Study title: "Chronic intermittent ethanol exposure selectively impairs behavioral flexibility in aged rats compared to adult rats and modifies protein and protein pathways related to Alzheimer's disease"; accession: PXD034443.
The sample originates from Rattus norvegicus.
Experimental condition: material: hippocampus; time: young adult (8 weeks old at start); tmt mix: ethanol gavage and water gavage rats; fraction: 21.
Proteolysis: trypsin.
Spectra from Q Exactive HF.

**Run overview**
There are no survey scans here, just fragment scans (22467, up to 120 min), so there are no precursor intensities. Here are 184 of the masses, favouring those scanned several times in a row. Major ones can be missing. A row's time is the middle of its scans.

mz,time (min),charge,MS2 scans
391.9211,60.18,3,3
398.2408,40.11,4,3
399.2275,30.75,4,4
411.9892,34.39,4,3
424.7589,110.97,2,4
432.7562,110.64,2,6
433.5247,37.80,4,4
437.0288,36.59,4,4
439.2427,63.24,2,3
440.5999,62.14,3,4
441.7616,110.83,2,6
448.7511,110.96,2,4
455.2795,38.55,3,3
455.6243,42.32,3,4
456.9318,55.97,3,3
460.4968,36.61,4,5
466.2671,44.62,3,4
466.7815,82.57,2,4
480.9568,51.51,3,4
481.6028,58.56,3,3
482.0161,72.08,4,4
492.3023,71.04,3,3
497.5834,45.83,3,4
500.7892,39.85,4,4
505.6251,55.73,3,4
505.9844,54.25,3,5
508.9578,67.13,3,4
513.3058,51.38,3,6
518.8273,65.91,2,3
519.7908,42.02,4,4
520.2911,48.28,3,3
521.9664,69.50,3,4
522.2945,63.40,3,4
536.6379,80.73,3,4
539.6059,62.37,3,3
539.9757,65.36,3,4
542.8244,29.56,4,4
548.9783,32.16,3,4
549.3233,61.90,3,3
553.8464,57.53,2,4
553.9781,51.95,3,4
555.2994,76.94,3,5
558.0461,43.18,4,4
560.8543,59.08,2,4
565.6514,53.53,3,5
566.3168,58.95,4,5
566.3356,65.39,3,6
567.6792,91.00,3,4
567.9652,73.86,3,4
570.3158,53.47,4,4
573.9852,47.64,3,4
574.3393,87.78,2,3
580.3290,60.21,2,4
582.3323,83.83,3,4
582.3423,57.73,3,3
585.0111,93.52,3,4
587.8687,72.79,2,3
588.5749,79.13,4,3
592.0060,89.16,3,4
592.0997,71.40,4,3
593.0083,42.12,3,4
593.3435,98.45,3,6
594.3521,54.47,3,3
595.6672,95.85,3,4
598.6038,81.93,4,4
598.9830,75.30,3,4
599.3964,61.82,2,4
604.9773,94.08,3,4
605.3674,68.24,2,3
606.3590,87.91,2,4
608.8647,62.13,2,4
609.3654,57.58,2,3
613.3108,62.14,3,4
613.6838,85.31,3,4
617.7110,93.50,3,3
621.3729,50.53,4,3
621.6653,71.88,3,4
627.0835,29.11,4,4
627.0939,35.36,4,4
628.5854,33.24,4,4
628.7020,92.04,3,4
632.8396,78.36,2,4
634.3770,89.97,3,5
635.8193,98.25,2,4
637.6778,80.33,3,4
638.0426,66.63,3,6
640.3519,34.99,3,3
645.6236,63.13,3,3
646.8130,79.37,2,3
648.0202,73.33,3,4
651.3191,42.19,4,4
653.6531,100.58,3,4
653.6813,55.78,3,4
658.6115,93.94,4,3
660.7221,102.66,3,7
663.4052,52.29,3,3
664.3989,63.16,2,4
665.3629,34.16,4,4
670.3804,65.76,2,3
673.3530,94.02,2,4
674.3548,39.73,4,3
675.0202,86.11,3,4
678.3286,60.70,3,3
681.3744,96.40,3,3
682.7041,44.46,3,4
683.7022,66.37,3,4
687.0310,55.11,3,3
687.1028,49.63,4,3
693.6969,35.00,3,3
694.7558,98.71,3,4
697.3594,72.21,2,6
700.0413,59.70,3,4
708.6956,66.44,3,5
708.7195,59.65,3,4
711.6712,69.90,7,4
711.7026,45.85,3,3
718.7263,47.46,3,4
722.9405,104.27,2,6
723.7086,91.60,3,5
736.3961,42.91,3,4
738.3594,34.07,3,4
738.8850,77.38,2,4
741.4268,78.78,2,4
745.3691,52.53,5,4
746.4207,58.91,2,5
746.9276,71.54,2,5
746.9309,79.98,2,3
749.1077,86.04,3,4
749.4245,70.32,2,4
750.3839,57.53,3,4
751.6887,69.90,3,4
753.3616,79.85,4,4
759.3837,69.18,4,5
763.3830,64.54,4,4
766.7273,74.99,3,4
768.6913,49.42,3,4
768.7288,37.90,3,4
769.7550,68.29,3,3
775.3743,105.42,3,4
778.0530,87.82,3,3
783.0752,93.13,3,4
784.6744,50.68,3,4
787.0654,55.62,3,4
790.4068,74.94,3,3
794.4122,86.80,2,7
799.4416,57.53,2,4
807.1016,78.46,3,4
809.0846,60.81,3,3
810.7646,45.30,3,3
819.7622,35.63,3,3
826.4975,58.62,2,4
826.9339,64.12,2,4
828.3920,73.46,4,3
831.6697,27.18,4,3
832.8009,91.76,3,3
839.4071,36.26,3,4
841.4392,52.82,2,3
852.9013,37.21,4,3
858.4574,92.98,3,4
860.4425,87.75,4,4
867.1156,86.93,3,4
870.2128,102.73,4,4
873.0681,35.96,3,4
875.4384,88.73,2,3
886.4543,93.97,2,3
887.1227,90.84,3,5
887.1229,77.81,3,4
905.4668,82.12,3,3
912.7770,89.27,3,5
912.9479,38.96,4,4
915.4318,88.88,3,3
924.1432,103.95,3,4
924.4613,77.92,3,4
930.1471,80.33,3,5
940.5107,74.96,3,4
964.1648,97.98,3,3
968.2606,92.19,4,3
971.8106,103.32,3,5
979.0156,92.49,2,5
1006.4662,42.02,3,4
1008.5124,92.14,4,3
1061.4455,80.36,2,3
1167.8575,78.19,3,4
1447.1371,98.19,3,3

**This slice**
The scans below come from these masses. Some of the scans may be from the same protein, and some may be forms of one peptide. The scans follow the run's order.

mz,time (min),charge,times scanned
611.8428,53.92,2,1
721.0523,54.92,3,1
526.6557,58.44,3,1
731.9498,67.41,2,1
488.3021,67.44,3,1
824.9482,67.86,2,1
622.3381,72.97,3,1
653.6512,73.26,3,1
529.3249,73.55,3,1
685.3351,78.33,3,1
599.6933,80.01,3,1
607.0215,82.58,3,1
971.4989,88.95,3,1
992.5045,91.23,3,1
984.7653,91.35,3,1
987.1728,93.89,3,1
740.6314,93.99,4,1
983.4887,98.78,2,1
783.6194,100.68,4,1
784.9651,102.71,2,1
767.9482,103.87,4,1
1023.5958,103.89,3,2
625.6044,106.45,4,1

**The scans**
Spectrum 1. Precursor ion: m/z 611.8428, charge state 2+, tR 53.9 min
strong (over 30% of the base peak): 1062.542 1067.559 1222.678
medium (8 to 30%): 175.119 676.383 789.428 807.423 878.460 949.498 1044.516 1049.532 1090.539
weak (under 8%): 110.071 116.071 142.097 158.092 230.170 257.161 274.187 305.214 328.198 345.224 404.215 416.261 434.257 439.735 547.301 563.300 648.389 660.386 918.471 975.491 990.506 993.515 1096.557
Plausible peptides:
* [TMTpro]-EELMAAVR | 0.99
Matched peaks:
prec: 1222.678
y1: 175.119
b3: 676.383
b6: 949.498
b5: 878.460
y7: 789.428
b4: 807.423
y6: 660.386
b2: 563.300
y2-NH3: 257.161
y1-NH3: 158.092
b1: 434.257
y5: 547.301
whole tag: 305.214
y2: 274.187
y3: 345.224
y4: 416.261
y3-NH3: 328.198
a3: 648.389

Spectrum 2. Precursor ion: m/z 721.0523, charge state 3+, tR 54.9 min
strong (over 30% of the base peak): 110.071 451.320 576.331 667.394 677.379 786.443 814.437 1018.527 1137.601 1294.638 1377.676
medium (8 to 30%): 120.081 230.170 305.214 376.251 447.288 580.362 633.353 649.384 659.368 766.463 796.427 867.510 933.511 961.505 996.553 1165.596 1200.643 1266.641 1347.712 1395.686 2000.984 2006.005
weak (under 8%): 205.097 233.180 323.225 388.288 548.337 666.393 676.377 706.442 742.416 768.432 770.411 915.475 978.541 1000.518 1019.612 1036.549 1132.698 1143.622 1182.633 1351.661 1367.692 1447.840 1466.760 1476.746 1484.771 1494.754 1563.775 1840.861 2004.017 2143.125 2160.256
Plausible peptides:
* [TMTpro]-AAETHFGFETVSEK[TMTpro] | 0.99
Matched peaks:
immonium H: 110.071
b4: 677.379
b5: 814.437
y3: 667.394
b7: 1018.527
b10-H2O: 1377.676
b9: 1294.638
a5: 786.443
b3: 576.331
y1: 451.320
a8: 1137.601
y5: 867.510
y4: 766.463
b6: 961.505
y8: 1200.643
b8: 1165.596
b4-H2O: 659.368
b5-H2O: 796.427
y2: 580.362
immonium F: 120.081
y6: 996.553
b10: 1395.686
y9: 1347.712
a6: 933.511
y3-H2O: 649.384
whole tag: 305.214
b2: 447.288
b1: 376.251
a9: 1266.641
y7: 1143.622
b11-H2O: 1476.746
y10-H2O: 1466.760
b12-H2O: 1563.775
y6-H2O: 978.541
y8-H2O: 1182.633
y10: 1484.771
a3: 548.337
b11: 1494.754
int(FG): 205.097
b7-H2O: 1000.518
a10: 1367.692

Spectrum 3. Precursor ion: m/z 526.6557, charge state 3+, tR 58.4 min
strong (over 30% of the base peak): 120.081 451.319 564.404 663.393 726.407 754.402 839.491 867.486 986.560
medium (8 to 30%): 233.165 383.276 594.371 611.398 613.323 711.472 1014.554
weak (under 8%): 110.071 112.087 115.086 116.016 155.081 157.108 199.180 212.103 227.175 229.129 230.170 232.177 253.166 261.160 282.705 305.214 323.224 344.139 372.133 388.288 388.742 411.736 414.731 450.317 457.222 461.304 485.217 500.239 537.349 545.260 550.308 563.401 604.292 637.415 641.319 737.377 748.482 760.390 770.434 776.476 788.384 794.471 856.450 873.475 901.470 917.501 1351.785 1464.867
Plausible peptides:
* ILRPGGC[Carbamidomethyl]LFLK[TMTpro] | 0.99
Matched peaks:
y1: 451.319
immonium F: 120.081
a8: 839.491
b7: 754.402
y2: 564.404
b8: 867.486
a7: 726.407
a9: 986.560
b9: 1014.554
y3: 711.472
b3: 383.276
int(LF-CO): 233.165
b6: 594.371
whole tag: 305.214
a2: 199.180
b2: 227.175
int(PGGC[Carbamidomethyl]): 372.133
y10: 1464.867
y9: 1351.785
int(LF): 261.160
immonium R-NH3: 112.087
b7-NH3: 737.377
y2^2: 282.705
int(PGGC[Carbamidomethyl]L): 485.217
int(PGG): 212.103
int(PG): 155.081
b5: 537.349

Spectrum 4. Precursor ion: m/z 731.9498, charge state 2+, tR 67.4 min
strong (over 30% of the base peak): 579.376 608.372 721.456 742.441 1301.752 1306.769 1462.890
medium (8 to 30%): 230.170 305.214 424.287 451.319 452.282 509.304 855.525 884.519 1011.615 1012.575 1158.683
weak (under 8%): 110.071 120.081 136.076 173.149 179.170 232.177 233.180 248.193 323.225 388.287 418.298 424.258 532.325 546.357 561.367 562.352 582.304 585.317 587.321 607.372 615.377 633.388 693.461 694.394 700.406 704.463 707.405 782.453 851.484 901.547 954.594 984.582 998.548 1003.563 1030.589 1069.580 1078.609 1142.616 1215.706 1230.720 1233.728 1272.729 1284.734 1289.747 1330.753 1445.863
Plausible peptides:
* [TMTpro]-FGVIYQK[TMTpro] | 0.99
Matched peaks:
prec: 1462.890
b3: 608.372
y3: 742.441
b4: 721.456
y2: 579.376
y4: 855.525
y1: 451.319
b5: 884.519
b2: 509.304
b1: 452.282
y6: 1011.615
whole tag: 305.214
b6: 1012.575
a1: 424.287
a4: 693.461
y2-NH3: 562.352
y5: 954.594
a6: 984.582
immonium Y: 136.076
immonium F: 120.081
y2-H2O: 561.367

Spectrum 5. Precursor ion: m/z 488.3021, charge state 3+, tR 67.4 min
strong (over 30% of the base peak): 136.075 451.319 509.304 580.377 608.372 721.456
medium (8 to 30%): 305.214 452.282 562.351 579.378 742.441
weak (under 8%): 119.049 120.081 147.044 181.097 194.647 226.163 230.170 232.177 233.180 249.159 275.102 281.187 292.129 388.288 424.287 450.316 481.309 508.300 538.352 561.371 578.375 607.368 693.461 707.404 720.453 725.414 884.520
The same neutral mass as scan 4, in a different charge state and at about the same time. Shared peaks include scan 4's b1, b2, b3, b4, b5, y1, y2 and y3.
Plausible peptides:
* [TMTpro]-FGVIYQK[TMTpro] | 0.99
Matched peaks:
immonium Y: 136.075
b3: 608.372
b2: 509.304
y1: 451.319
a3: 580.377
b4: 721.456
y2-NH3: 562.351
y2: 579.378
y3: 742.441
b1: 452.282
whole tag: 305.214
a4: 693.461
a1: 424.287
int(YQ): 292.129
y2-H2O: 561.371
immonium F: 120.081
y1^2: 226.163
y3-NH3: 725.414
b5: 884.520
a2: 481.309

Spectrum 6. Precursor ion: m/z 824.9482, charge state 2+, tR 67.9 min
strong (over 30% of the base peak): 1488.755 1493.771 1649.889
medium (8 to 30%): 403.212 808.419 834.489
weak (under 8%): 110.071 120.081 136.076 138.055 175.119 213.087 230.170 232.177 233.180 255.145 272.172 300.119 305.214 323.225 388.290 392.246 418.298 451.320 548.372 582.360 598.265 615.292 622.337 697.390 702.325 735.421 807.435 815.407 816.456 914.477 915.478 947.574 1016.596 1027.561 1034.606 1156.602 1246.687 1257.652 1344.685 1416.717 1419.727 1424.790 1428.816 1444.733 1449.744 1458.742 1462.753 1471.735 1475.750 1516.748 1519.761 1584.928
Plausible peptides:
* [TMTpro]-STELVLSPDMPR | 0.99
Matched peaks:
y3: 403.212
b5: 834.489
b4: 735.421
b6: 947.574
b3: 622.337
y9: 1027.561
whole tag: 305.214
y2-NH3: 255.145
y1: 175.119
y2: 272.172
b9: 1246.687
b7: 1034.606
y11: 1257.652
y5: 615.292
y6: 702.325
b1: 392.246
y7: 815.407
y10: 1156.602
y5-NH3: 598.265
y8 13C: 915.478
y8: 914.477
int(SPD): 300.119
b7-H2O: 1016.596

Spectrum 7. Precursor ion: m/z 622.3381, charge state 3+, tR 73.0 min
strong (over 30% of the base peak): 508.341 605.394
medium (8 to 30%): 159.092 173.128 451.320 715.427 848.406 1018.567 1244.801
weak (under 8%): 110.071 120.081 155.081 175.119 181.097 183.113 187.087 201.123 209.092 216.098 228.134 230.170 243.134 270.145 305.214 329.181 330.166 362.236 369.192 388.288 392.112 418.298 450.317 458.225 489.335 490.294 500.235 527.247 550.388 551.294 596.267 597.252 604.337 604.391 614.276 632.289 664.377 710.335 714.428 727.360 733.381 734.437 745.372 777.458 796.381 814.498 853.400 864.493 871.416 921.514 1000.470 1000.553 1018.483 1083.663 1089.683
Plausible peptides:
* INTESSLWSLEPGK[TMTpro] | 0.99
Matched peaks:
y3: 605.394
y2: 508.341
y1: 451.320
immonium W: 159.092
int(SL-CO): 173.128
b6-H2O: 614.276
b7-H2O: 727.360
int(SL): 201.123
b2: 228.134
whole tag: 305.214
y4: 734.437
b9-H2O: 1000.470
int(PG): 155.081
int(NT): 216.098
b6: 632.289
b7: 745.372
b9: 1018.483
int(LE): 243.134
b5-H2O: 527.247
int(SL-H2O): 183.113
int(SLE): 330.166
b3: 329.181
b4: 458.225

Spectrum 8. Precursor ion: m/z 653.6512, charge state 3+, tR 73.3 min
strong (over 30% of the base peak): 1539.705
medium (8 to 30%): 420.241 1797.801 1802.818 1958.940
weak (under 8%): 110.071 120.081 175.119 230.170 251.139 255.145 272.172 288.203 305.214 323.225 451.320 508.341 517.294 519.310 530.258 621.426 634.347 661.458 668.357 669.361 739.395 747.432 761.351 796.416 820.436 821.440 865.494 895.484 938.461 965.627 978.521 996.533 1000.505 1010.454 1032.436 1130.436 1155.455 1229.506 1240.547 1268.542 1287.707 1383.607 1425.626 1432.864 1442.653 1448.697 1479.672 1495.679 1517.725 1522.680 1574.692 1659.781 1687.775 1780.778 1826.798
Plausible peptides:
* [TMTpro]-DPPVVDC[Carbamidomethyl]TC[Carbamidomethyl]FGLPR with a sodium ion in place of a proton (+21.982 Da); the site is not settled | 0.40
Matched peaks:
y13: 1539.705
prec: 1958.940
b1: 420.241
y13-NH3: 1522.680
y8: 1010.454
y12: 1442.653
immonium F: 120.081
y1: 175.119
int(PPVVD[Cation:Na]): 530.258
b11: 1574.692
y2-NH3: 255.145
y13-H2O^2: 761.351
y2: 272.172
b2: 517.294
whole tag: 305.214
y10-NH3: 1229.506
y12-NH3: 1425.626
y9-NH3: 1130.436
b12: 1687.775
a12: 1659.781

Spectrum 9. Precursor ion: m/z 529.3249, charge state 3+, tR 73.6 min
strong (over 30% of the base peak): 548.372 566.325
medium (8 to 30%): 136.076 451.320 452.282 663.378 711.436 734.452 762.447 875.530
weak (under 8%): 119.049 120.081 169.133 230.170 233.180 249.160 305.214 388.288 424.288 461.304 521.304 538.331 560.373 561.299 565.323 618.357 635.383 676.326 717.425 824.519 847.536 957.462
Plausible peptides:
* [TMTpro]-FNPVLYPK[TMTpro] | 0.99
Matched peaks:
b2: 566.325
y2: 548.372
b4: 762.447
immonium Y: 136.076
y1: 451.320
a4: 734.452
b1: 452.282
b5: 875.530
b3: 663.378
y3: 711.436
y4: 824.519
whole tag: 305.214
a2: 538.331
a5: 847.536
a3: 635.383
a1: 424.288
immonium F: 120.081

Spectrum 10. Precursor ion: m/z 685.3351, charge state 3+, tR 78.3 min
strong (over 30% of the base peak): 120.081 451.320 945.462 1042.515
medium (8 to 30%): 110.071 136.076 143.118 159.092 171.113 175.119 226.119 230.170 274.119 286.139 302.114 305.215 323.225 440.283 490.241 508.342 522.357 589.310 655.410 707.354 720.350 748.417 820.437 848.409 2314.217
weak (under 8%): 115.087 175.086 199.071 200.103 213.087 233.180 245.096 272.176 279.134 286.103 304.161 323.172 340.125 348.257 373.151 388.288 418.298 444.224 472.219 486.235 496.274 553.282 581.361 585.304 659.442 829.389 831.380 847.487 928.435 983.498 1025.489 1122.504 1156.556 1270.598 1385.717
Plausible peptides:
* VADWLAQNNPPQMVWER | 0.99
Matched peaks:
y8: 1042.515
y7: 945.462
immonium W: 159.092
y5: 720.350
a2: 143.118
y1: 175.119
y6: 848.409
y3: 490.241
b3: 286.139
int(DW): 302.114
b2: 171.113
y4: 589.310
int(DW-CO): 274.119
int(PQ): 226.119
int(ADW): 373.151
y9: 1156.556
y6-NH3: 831.380
int(ADWL): 486.235
y10: 1270.598
a4: 444.224
y7-NH3: 928.435
int(AQ): 200.103
b5: 585.304
y8-NH3: 1025.489
int(PPQMV): 553.282
int(PPQ): 323.172
y2: 304.161
b4: 472.219

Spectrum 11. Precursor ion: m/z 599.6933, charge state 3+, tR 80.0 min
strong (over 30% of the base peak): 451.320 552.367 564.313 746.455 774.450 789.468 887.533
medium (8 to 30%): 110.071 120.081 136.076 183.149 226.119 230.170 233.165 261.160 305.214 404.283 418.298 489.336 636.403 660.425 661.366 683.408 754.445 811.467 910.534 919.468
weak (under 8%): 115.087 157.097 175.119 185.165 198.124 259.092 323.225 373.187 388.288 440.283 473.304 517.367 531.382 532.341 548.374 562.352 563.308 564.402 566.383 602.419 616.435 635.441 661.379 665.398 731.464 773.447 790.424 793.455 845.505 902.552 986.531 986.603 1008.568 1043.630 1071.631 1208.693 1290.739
Plausible peptides:
* [TMTpro]-VC[Carbamidomethyl]PIIVGAMTK[TMTpro] | 0.95
Matched peaks:
b4: 774.450
b2: 564.313
y1: 451.320
b5: 887.533
a4: 746.455
y2: 552.367
y5: 811.467
b1: 404.283
y3: 683.408
whole tag: 305.214
y6: 910.534
b3: 661.366
y4: 754.445
y3-H2O: 665.398
b7: 1043.630
b6: 986.603
y5-H2O: 793.455
int(VG): 157.097

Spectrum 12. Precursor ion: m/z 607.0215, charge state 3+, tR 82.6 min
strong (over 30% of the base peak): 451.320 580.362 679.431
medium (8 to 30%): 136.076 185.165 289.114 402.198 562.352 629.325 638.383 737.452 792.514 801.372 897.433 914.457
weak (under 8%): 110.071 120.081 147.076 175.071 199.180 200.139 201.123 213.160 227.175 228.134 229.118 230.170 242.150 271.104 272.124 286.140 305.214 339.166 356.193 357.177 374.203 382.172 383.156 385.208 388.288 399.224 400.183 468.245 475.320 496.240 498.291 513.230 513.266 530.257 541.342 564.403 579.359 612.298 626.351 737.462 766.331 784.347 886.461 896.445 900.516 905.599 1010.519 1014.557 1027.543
Plausible peptides:
* SSNIQVGDLILVEK[TMTpro] | 0.99
Matched peaks:
y2: 580.362
y1: 451.320
y3: 679.431
y4: 792.514
y2-H2O: 562.352
b9: 914.457
int(LV-CO): 185.165
b8: 801.372
b3: 289.114
b4: 402.198
b9-NH3: 897.433
b6: 629.325
b5: 530.257
int(QVGD): 400.183
int(DL-CO): 201.123
int(NI-CO): 200.139
a4: 374.203
int(GDL): 286.140
whole tag: 305.214
int(LV): 213.160
b10: 1027.543
int(VGD): 272.124
b6-NH3: 612.298
int(NI): 228.134
b5-NH3: 513.230
int(GDLI): 399.224
int(DL): 229.118
b9-H2O: 896.445
int(LI-CO): 199.180
b8-NH3: 784.347
int(NIQ): 356.193
b10-NH3: 1010.519
int(IQ): 242.150
int(LI): 227.175
a9: 886.461
int(VGDL): 385.208
y5: 905.599
b2: 175.071
a2: 147.076
b3-H2O: 271.104

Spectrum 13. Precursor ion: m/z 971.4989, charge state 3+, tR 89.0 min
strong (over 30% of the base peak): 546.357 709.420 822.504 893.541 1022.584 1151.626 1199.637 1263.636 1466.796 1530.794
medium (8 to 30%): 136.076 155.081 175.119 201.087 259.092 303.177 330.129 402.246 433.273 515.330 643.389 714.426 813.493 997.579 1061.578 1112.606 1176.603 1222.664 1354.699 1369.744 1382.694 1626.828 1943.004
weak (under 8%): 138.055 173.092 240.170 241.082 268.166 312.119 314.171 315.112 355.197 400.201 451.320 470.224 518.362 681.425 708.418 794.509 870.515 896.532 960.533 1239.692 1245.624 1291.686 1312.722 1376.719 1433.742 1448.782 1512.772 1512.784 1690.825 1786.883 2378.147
Plausible peptides:
* [TMTpro]-GAIYLAEEAC[Carbamidomethyl]PGISDTM[Oxidation]VAQLVQR | 0.99
Matched peaks:
b5: 822.504
b4: 709.420
b6: 893.541
y14-CH4SO: 1466.796
y14: 1530.794
y11-CH4SO: 1199.637
b7: 1022.584
b8: 1151.626
y11: 1263.636
b3: 546.357
b9: 1222.664
y6: 714.426
b10: 1382.694
y9-CH4SO: 997.579
int(AE): 201.087
int(PG): 155.081
y9: 1061.578
y7: 813.493
y2: 303.177
int(EE): 259.092
a10: 1354.699
y10-CH4SO: 1112.606
y5: 643.389
y1: 175.119
immonium Y: 136.076
y4: 515.330
y13-CH4SO: 1369.744
y3: 402.246
int(AEE): 330.129
b2: 433.273
y15-CH4SO: 1626.828
y10: 1176.603
y15: 1690.825
int(C[Carbamidomethyl]PG): 315.112
y13: 1433.742
y8-CH4SO: 896.532
y12-CH4SO: 1312.722
int(PGISD): 470.224
int(PGI): 268.166
y8: 960.533
int(AE-CO): 173.092
y12: 1376.719
int(AEE-H2O): 312.119
a4: 681.425
int(EE-H2O): 241.082
a5: 794.509
int(LAE): 314.171
int(PGIS): 355.197
y11-H2O: 1245.624
y14-H2O: 1512.784
a3: 518.362

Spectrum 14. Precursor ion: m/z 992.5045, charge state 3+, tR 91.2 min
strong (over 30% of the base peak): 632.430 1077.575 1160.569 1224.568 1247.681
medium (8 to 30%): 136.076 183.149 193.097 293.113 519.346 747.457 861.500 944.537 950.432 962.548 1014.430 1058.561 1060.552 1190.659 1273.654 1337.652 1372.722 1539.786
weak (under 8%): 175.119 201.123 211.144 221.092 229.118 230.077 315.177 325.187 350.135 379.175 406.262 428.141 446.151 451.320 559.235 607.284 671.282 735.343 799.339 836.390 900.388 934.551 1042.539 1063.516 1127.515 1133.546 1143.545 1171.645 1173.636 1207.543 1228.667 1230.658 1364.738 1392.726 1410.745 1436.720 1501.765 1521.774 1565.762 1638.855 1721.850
Plausible peptides:
* [TMTpro]-TIIDNTDLGYEVLPINTQYEGM[Oxidation]R | 0.99
Matched peaks:
y10-CH4SO: 1160.569
b7: 1077.575
y10: 1224.568
b9: 1247.681
b3: 632.430
b8: 1190.659
immonium Y: 136.076
b4: 747.457
y11-CH4SO: 1273.654
b6: 962.548
b2: 519.346
b5: 861.500
b7-NH3: 1060.552
y11: 1337.652
y8-CH4SO: 950.432
y8: 1014.430
b6-H2O: 944.537
b11: 1539.786
y12-CH4SO: 1372.722
int(GY-CO): 193.097
int(YE): 293.113
int(LP-CO): 183.149
y10-NH3: 1207.543
b9-NH3: 1230.658
b10: 1410.745
int(GYE): 350.135
int(GY): 221.092
y13-CH4SO: 1501.765
b1: 406.262
b11-H2O: 1521.774
int(DNTD): 446.151
y7-CH4SO: 836.390
y7: 900.388
y9-CH4SO: 1063.516
y12: 1436.720
y3-CH4SO: 315.177
b12: 1638.855
int(LP): 211.144
y5: 671.282
int(ID): 229.118
y3: 379.175
int(PIN): 325.187
y9: 1127.515
b8-NH3: 1173.636
y1: 175.119
y15-CH4SO: 1721.850
int(ID-CO): 201.123
y5-CH4SO: 607.284
y13: 1565.762
b10-H2O: 1392.726
y6: 799.339
int(DN): 230.077
a6: 934.551
y6-CH4SO: 735.343

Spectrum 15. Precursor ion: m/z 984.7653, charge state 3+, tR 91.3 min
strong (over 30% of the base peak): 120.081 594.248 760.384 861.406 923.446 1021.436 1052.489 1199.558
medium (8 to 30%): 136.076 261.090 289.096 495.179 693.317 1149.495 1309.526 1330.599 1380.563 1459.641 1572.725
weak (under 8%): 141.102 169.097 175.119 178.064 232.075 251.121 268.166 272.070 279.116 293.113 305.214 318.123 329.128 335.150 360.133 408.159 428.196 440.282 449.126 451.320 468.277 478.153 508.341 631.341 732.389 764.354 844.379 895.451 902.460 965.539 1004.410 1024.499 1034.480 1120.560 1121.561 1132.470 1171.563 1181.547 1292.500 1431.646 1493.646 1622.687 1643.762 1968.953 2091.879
Plausible peptides:
* [TMTpro]-YYEYEFMELAC[Carbamidomethyl]QC[Carbamidomethyl]PAVVC[Carbamidomethyl]C[Carbamidomethyl]R | 0.99
Matched peaks:
b5: 1052.489
y7: 861.406
b6: 1199.558
immonium F: 120.081
b3: 760.384
y8: 1021.436
y4: 594.248
b4: 923.446
y10: 1309.526
b8: 1459.641
y3: 495.179
y11: 1380.563
b7: 1330.599
y9: 1149.495
immonium Y: 136.076
int(C[Carbamidomethyl]Q): 289.096
y5: 693.317
int(ME): 261.090
b9: 1572.725
b1: 468.277
b2: 631.341
int(YE): 293.113
y12: 1493.646
y9-NH3: 1132.470
b10: 1643.762
y6: 764.354
y1: 175.119
a6: 1171.563
int(C[Carbamidomethyl]PA): 329.128
int(EFM): 408.159
y3-NH3: 478.153
int(C[Carbamidomethyl]QC[Carbamidomethyl]): 449.126
y2: 335.150
int(PA): 169.097
int(PAV): 268.166
a5: 1024.499
y7-NH3: 844.379
int(FM-CO): 251.121
int(FM): 279.116
y13: 1622.687
a4: 895.451
int(AC[Carbamidomethyl]): 232.075
y10-NH3: 1292.500
y2-NH3: 318.123
int(AC[Carbamidomethyl]Q): 360.133
int(C[Carbamidomethyl]PAV): 428.196
int(PA-CO): 141.102
b6-H2O: 1181.547
a8: 1431.646
b13: 2091.879
y8-NH3: 1004.410
b5-H2O: 1034.480
a3: 732.389
whole tag: 305.214
a1: 440.282

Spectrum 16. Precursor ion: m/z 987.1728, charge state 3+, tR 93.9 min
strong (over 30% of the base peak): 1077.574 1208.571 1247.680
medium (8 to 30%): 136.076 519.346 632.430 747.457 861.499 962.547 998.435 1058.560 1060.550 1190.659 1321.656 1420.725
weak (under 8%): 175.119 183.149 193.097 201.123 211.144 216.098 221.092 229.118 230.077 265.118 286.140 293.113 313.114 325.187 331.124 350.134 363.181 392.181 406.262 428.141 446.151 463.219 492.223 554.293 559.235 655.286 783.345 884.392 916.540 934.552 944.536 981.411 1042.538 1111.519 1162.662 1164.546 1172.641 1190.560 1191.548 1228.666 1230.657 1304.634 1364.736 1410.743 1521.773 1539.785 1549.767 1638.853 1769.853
Compared with scan 14, the neutral mass is about 16.00 Da lighter. Recurring here: scan 14's b6, b7, b8, b9, b10, b11, b12 and y1. Shifted by that mass: that scan's y3 to 363.181, y5 to 655.286, y6 to 783.345, y7 to 884.392, y8 to 998.435.
Plausible peptides:
* [TMTpro]-TIIDNTDLGYEVLPINTQYEGMR | 0.99
Matched peaks:
y10: 1208.571
b7: 1077.574
b9: 1247.680
b3: 632.430
y11: 1321.656
immonium Y: 136.076
b8: 1190.659
b4: 747.457
y8: 998.435
b6: 962.547
b2: 519.346
b5: 861.499
b7-NH3: 1060.550
y12: 1420.725
b6-H2O: 944.536
int(GY-CO): 193.097
y10-NH3: 1191.548
int(LP-CO): 183.149
int(YE): 293.113
y7: 884.392
b11: 1539.785
y3: 363.181
y13: 1549.767
y9: 1111.519
b9-NH3: 1230.657
int(GY): 221.092
b8-H2O: 1172.641
int(GYE): 350.134
b10: 1410.743
y5: 655.286
b1: 406.262
int(DNTD): 446.151
y1: 175.119
y6: 783.345
b11-H2O: 1521.773
int(LP): 211.144
y8-NH3: 981.411
int(ID): 229.118
int(PIN): 325.187
y15: 1769.853
b12: 1638.853
y20^2: 1164.546
int(ID-CO): 201.123
int(DN): 230.077
y4: 492.223
int(DNT-H2O): 313.114
y11-NH3: 1304.634
a6: 934.552
int(PINTQ): 554.293
int(LGYE): 463.219
y10-H2O: 1190.560
int(YE-CO): 265.118
int(YEV): 392.181
int(DLG): 286.140
int(DNT): 331.124
int(NT): 216.098
a8: 1162.662

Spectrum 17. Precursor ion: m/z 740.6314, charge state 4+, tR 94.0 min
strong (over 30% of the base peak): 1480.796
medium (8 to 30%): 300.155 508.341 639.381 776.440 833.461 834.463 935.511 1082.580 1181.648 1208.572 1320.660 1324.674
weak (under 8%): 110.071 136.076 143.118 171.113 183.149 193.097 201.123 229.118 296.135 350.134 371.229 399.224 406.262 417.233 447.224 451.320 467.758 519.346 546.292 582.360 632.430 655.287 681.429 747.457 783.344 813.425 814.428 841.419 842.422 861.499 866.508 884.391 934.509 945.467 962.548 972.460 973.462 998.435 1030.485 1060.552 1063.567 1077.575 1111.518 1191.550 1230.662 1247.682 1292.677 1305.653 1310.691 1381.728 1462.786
Same neutral mass as scan 16, in a different charge state and at about the same time. The peaks in common include that scan's b7, b9, y5, y6, y7, y8, y9 and y10.
Plausible peptides:
* [TMTpro]-TIIDNTDLGYEVLPINTQYEGMR | 0.90
Matched peaks:
y10: 1208.572
y8: 998.435
b3: 632.430
b2: 519.346
b4: 747.457
b7: 1077.575
immonium Y: 136.076
y10-NH3: 1191.550
y5: 655.287
y7: 884.391
b7-NH3: 1060.552
b5: 861.499
b9: 1247.682
b1: 406.262
y6: 783.344
b9-NH3: 1230.662
y9: 1111.518
b6: 962.548

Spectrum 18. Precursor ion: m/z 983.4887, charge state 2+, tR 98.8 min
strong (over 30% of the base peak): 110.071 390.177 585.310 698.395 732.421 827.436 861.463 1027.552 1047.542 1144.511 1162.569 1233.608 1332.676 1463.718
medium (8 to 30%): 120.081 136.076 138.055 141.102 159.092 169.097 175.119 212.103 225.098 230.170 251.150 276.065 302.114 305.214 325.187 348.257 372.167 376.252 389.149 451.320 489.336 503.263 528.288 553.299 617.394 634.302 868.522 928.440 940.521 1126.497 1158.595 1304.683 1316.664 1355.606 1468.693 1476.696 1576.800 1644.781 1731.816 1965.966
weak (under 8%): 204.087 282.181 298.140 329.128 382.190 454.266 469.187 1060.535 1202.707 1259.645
Plausible peptides:
* [TMTpro]-ALQDEWDAVMLHSF | 0.99
Matched peaks:
b5: 861.463
immonium H: 110.071
b8: 1233.608
b7: 1162.569
b9: 1332.676
y3: 390.177
b4: 732.421
b6: 1047.542
b10: 1463.718
b3: 617.394
immonium W: 159.092
b1: 376.252
y3-H2O: 372.167
int(HS): 225.098
b2: 489.336
int(WD): 302.114
int(LH): 251.150
b11: 1576.800
a1: 348.257
immonium F: 120.081
a9: 1304.683
prec: 1965.966
whole tag: 305.214
y4: 503.263
y5: 634.302
int(MLH): 382.190

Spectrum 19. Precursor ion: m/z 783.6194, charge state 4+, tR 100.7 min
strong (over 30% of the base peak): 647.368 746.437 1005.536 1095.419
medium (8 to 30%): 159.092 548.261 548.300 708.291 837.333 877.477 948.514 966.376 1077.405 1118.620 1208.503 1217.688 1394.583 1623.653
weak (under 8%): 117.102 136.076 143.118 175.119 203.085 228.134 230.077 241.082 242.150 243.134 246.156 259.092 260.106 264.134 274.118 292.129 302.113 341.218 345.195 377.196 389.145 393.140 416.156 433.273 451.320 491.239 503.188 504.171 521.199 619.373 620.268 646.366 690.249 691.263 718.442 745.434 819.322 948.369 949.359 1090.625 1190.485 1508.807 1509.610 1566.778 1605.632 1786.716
Plausible peptides:
* [TMTpro]-GADVVMAGIVQYNDWLEEEC[Carbamidomethyl]GNMAR | 0.99
Matched peaks:
b5: 746.437
b4: 647.368
b8: 1005.536
y9: 1095.419
b6: 877.477
b3: 548.300
y8: 966.376
y6: 708.291
y10: 1208.503
y7: 837.333
b7: 948.514
immonium W: 159.092
y5: 548.261
b9: 1118.620
y11: 1394.583
b10: 1217.688
y9-H2O: 1077.405
y13: 1623.653
int(VQ): 228.134
int(MAG): 260.106
y1: 175.119
y14: 1786.716
y12: 1509.610
y2: 246.156
immonium Y: 136.076
int(YND): 393.140
y3: 377.196
int(MA): 203.085
int(QYND): 521.199
a5: 718.442
y8-H2O: 948.369
y4: 491.239
y10-H2O: 1190.485
int(NDW): 416.156
int(IVQ): 341.218
int(AGI): 242.150
a4: 619.373
int(EE-H2O): 241.082
y13-H2O: 1605.632
b12: 1508.807
int(DW): 302.113
int(EE): 259.092
y6-NH3: 691.263
int(DW-CO): 274.118
a9: 1090.625
int(QY-CO): 264.134
int(ND): 230.077
y7-H2O: 819.322
int(QY): 292.129
int(LE): 243.134
b2: 433.273

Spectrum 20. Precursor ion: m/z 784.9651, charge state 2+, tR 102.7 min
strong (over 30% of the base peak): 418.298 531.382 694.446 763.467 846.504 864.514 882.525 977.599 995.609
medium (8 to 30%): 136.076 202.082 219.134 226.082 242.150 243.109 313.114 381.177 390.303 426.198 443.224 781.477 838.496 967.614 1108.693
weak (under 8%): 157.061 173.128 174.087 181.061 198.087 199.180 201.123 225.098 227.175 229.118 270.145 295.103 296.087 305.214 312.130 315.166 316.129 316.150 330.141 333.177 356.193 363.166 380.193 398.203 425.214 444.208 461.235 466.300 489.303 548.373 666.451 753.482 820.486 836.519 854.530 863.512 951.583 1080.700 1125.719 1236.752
Plausible peptides:
* [TMTpro]-IIYSTLLQNSI | 0.99
Matched peaks:
b5-H2O: 864.514
b5: 882.525
b2: 531.382
b6: 995.609
b3: 694.446
b1: 418.298
b4-H2O: 763.467
b6-H2O: 977.599
b4: 781.477
b7: 1108.693
immonium Y: 136.076
int(NS): 202.082
int(LQ): 242.150
int(QN): 243.109
y4-H2O: 443.224
y2: 219.134
a1: 390.303
a6: 967.614
y3-H2O: 315.166
a5: 854.530
y3-NH3: 316.150
int(NS-CO): 174.087
a3: 666.451
int(QNS-H2O): 312.130
y2-H2O: 201.123
b8: 1236.752
whole tag: 305.214
y3: 333.177
y4-NH3: 444.208
int(QNS): 330.141
a7: 1080.700
int(LQN): 356.193
int(LL-CO): 199.180
a4: 753.482
y4: 461.235
int(LL): 227.175

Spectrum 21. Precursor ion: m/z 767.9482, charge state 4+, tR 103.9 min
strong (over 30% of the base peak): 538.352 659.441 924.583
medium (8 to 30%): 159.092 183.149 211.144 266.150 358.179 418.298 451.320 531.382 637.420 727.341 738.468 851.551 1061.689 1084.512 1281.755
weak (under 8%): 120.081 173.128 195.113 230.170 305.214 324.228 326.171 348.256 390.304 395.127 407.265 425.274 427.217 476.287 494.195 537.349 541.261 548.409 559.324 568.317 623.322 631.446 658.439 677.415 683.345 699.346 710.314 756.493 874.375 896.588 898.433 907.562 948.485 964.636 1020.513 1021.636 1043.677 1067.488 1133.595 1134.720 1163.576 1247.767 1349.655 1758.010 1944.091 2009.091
Plausible peptides:
* [TMTpro]-LLQPPAPIM[Oxidation]PLDTNWPLLTVSK[TMTpro] | 0.99
Matched peaks:
b3: 659.441
y2: 538.352
b6: 924.583
y4: 738.468
b2: 531.382
y1: 451.320
y3: 637.420
immonium W: 159.092
int(PIM[Oxidation]): 358.179
y7: 1061.689
b1: 418.298
int(PI-CO): 183.149
int(PPA): 266.150
int(PI): 211.144
y5: 851.551
b9: 1281.755
int(PLDTNW): 727.341
int(PPAPIM[Oxidation]): 623.322
b4: 756.493
a3: 631.446
b8: 1134.720
int(PPAPI): 476.287
a6: 896.588
y7-H2O: 1043.677
int(PLDTN): 541.261
int(PLD): 326.171
b15-CH4SO: 1944.091
b7: 1021.636
whole tag: 305.214
a1: 390.304
int(PLL): 324.228
int(PIM[Oxidation]PLD): 683.345
y6: 964.636
b14-CH4SO: 1758.010
int(PLLT): 425.274
b6-NH3: 907.562
int(PLDT): 427.217
y8: 1247.767
int(PP): 195.113
int(PIM[Oxidation]PL): 568.317

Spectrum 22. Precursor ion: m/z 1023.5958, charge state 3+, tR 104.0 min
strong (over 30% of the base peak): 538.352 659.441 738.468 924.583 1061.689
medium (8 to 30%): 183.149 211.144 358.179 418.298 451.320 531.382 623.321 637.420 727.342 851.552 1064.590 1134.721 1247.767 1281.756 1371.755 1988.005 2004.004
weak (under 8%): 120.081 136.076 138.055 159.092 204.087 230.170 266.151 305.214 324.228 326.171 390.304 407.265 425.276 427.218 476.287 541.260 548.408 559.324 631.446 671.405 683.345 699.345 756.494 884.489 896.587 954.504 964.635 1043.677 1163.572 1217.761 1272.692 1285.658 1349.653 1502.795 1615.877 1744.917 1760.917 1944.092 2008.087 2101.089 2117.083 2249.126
The same neutral mass as scan 21, at another charge and at about the same time. Recurring here: that scan's y1, y2, y3, y4, y5, y6, y7 and y8.
Plausible peptides:
* [TMTpro]-LLQPPAPIM[Oxidation]PLDTNWPLLTVSK[TMTpro] | 0.99
Matched peaks:
b3: 659.441
y7: 1061.689
b6: 924.583
y2: 538.352
y4: 738.468
y1: 451.320
b9: 1281.756
b2: 531.382
y3: 637.420
y5: 851.552
int(PIM[Oxidation]): 358.179
y16-NH3^2: 1064.590
int(PPAPIM[Oxidation]): 623.321
b1: 418.298
b8: 1134.721
int(PI): 211.144
y8: 1247.767
int(PI-CO): 183.149
int(PLDTNW): 727.342
b4: 756.494
int(PPA): 266.151
a3: 631.446
int(PLD): 326.171
int(PLDTN): 541.260
int(PPAPI): 476.287
y6: 964.635
a6: 896.587
whole tag: 305.214
b9-CH4SO: 1217.761
b15: 2008.087
int(PLL): 324.228
a1: 390.304
int(PLDT): 427.218
immonium W: 159.092
b15-CH4SO: 1944.092
int(PIM[Oxidation]PLD): 683.345
y7-H2O: 1043.677
int(PLLT): 425.276

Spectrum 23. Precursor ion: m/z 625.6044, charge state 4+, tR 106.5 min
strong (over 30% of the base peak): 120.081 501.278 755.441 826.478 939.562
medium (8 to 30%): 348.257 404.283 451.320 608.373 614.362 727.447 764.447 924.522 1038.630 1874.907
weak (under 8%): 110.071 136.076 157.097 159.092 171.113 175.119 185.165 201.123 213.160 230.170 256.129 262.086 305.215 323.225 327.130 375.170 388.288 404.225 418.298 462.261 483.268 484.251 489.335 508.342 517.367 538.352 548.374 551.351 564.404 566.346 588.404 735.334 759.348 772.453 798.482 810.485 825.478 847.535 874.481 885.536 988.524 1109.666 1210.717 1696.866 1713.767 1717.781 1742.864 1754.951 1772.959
Plausible peptides:
* [TMTpro]-VFGFAIVATSTLNM[Oxidation]LIPSAAR | 0.99
Matched peaks:
y5: 501.278
b5: 826.478
b4: 755.441
immonium F: 120.081
b6: 939.562
b3: 608.373
y7: 727.447
y9-CH4SO: 924.522
y6: 614.362
b7: 1038.630
b1: 404.283
y1: 175.119
y9: 988.524
whole tag: 305.215
y5-NH3: 484.251
y8-CH4SO: 810.485
y4: 404.225
int(NM[Oxidation]): 262.086
b9: 1210.717
int(LNM[Oxidation]): 375.170
b2: 551.351
a5: 798.482
b14: 1772.959
y8: 874.481
y5-H2O: 483.268
int(VA): 171.113
int(IV): 213.160
int(IV-CO): 185.165
b8: 1109.666
b14-H2O: 1754.951
int(PSA): 256.129

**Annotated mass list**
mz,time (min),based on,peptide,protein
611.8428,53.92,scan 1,[TMTpro]-EELMAAVR,Psmd6
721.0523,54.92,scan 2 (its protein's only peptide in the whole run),[TMTpro]-AAETHFGFETVSEK[TMTpro],Coq5 (rests on one peptide)
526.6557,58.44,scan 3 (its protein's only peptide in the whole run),ILRPGGC[Carbamidomethyl]LFLK[TMTpro],Ciapin1 (rests on one peptide)
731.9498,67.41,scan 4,[TMTpro]-FGVIYQK[TMTpro],Rap1gap2
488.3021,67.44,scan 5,[TMTpro]-FGVIYQK[TMTpro],Rap1gap2
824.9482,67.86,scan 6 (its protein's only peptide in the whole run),[TMTpro]-STELVLSPDMPR,Rb1cc1 (rests on one peptide)
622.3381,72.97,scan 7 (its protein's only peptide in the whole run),INTESSLWSLEPGK[TMTpro],Nudcd3 (rests on one peptide)
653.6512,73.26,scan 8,"[TMTpro]-DPPVVDC[Carbamidomethyl]TC[Carbamidomethyl]FGLPR and a sodium ion in place of a proton (+21.982 Da), position not fixed by the fragments (only a guess)","Slc17a7, if the peptide is right"
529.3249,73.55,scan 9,[TMTpro]-FNPVLYPK[TMTpro],Rap1gap2
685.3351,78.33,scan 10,VADWLAQNNPPQMVWER,Cep170
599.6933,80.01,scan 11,[TMTpro]-VC[Carbamidomethyl]PIIVGAMTK[TMTpro],Slc17a7 (or a close relative)
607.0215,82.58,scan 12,SSNIQVGDLILVEK[TMTpro],Atp9a
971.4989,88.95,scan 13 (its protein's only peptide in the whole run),[TMTpro]-GAIYLAEEAC[Carbamidomethyl]PGISDTM[Oxidation]VAQLVQR,Stk24 (rests on one peptide)
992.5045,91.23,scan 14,[TMTpro]-TIIDNTDLGYEVLPINTQYEGM[Oxidation]R,Slc25a46
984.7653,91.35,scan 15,[TMTpro]-YYEYEFMELAC[Carbamidomethyl]QC[Carbamidomethyl]PAVVC[Carbamidomethyl]C[Carbamidomethyl]R,Atp9a
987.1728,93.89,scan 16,[TMTpro]-TIIDNTDLGYEVLPINTQYEGMR,Slc25a46
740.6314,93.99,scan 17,[TMTpro]-TIIDNTDLGYEVLPINTQYEGMR,Slc25a46
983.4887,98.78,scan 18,[TMTpro]-ALQDEWDAVMLHSF,Prpf19
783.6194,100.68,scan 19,[TMTpro]-GADVVMAGIVQYNDWLEEEC[Carbamidomethyl]GNMAR,Atp9a
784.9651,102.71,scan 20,[TMTpro]-IIYSTLLQNSI,Slc25a46
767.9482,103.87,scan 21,[TMTpro]-LLQPPAPIM[Oxidation]PLDTNWPLLTVSK[TMTpro],Copa
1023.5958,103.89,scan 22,[TMTpro]-LLQPPAPIM[Oxidation]PLDTNWPLLTVSK[TMTpro],Copa
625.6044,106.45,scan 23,[TMTpro]-VFGFAIVATSTLNM[Oxidation]LIPSAAR,Slc17a7

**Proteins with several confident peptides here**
- Scans 4, 5 and 9: 2 peptides of RAP1 GTPase activating protein 2 (Rap1gap2, A0A8I6AMZ1). These scans cover residues 313-320 and 339-345 of its 808 residues.
- Scans 11 and 23: 2 peptides of Vesicular glutamate transporter 1 (Slc17a7, Q62634). These scans cover residues 146-166 and 451-461 of its 560 residues. 1 of the peptides could also come from a close relative. Scan 8 may belong here too.
- Scans 12, 15 and 19: 3 peptides of Phospholipid-transporting ATPase (Atp9a, A0A8I6GI47). These scans cover residues 210-223, 627-651 and 798-817 of its 1105 residues.
- Scans 14, 16, 17 and 20: 2 peptides of Mitochondrial outer membrane protein SLC25A46 (Slc25a46, Q5EB62). These scans cover residues 348-370 and 408-418 of its 418 residues.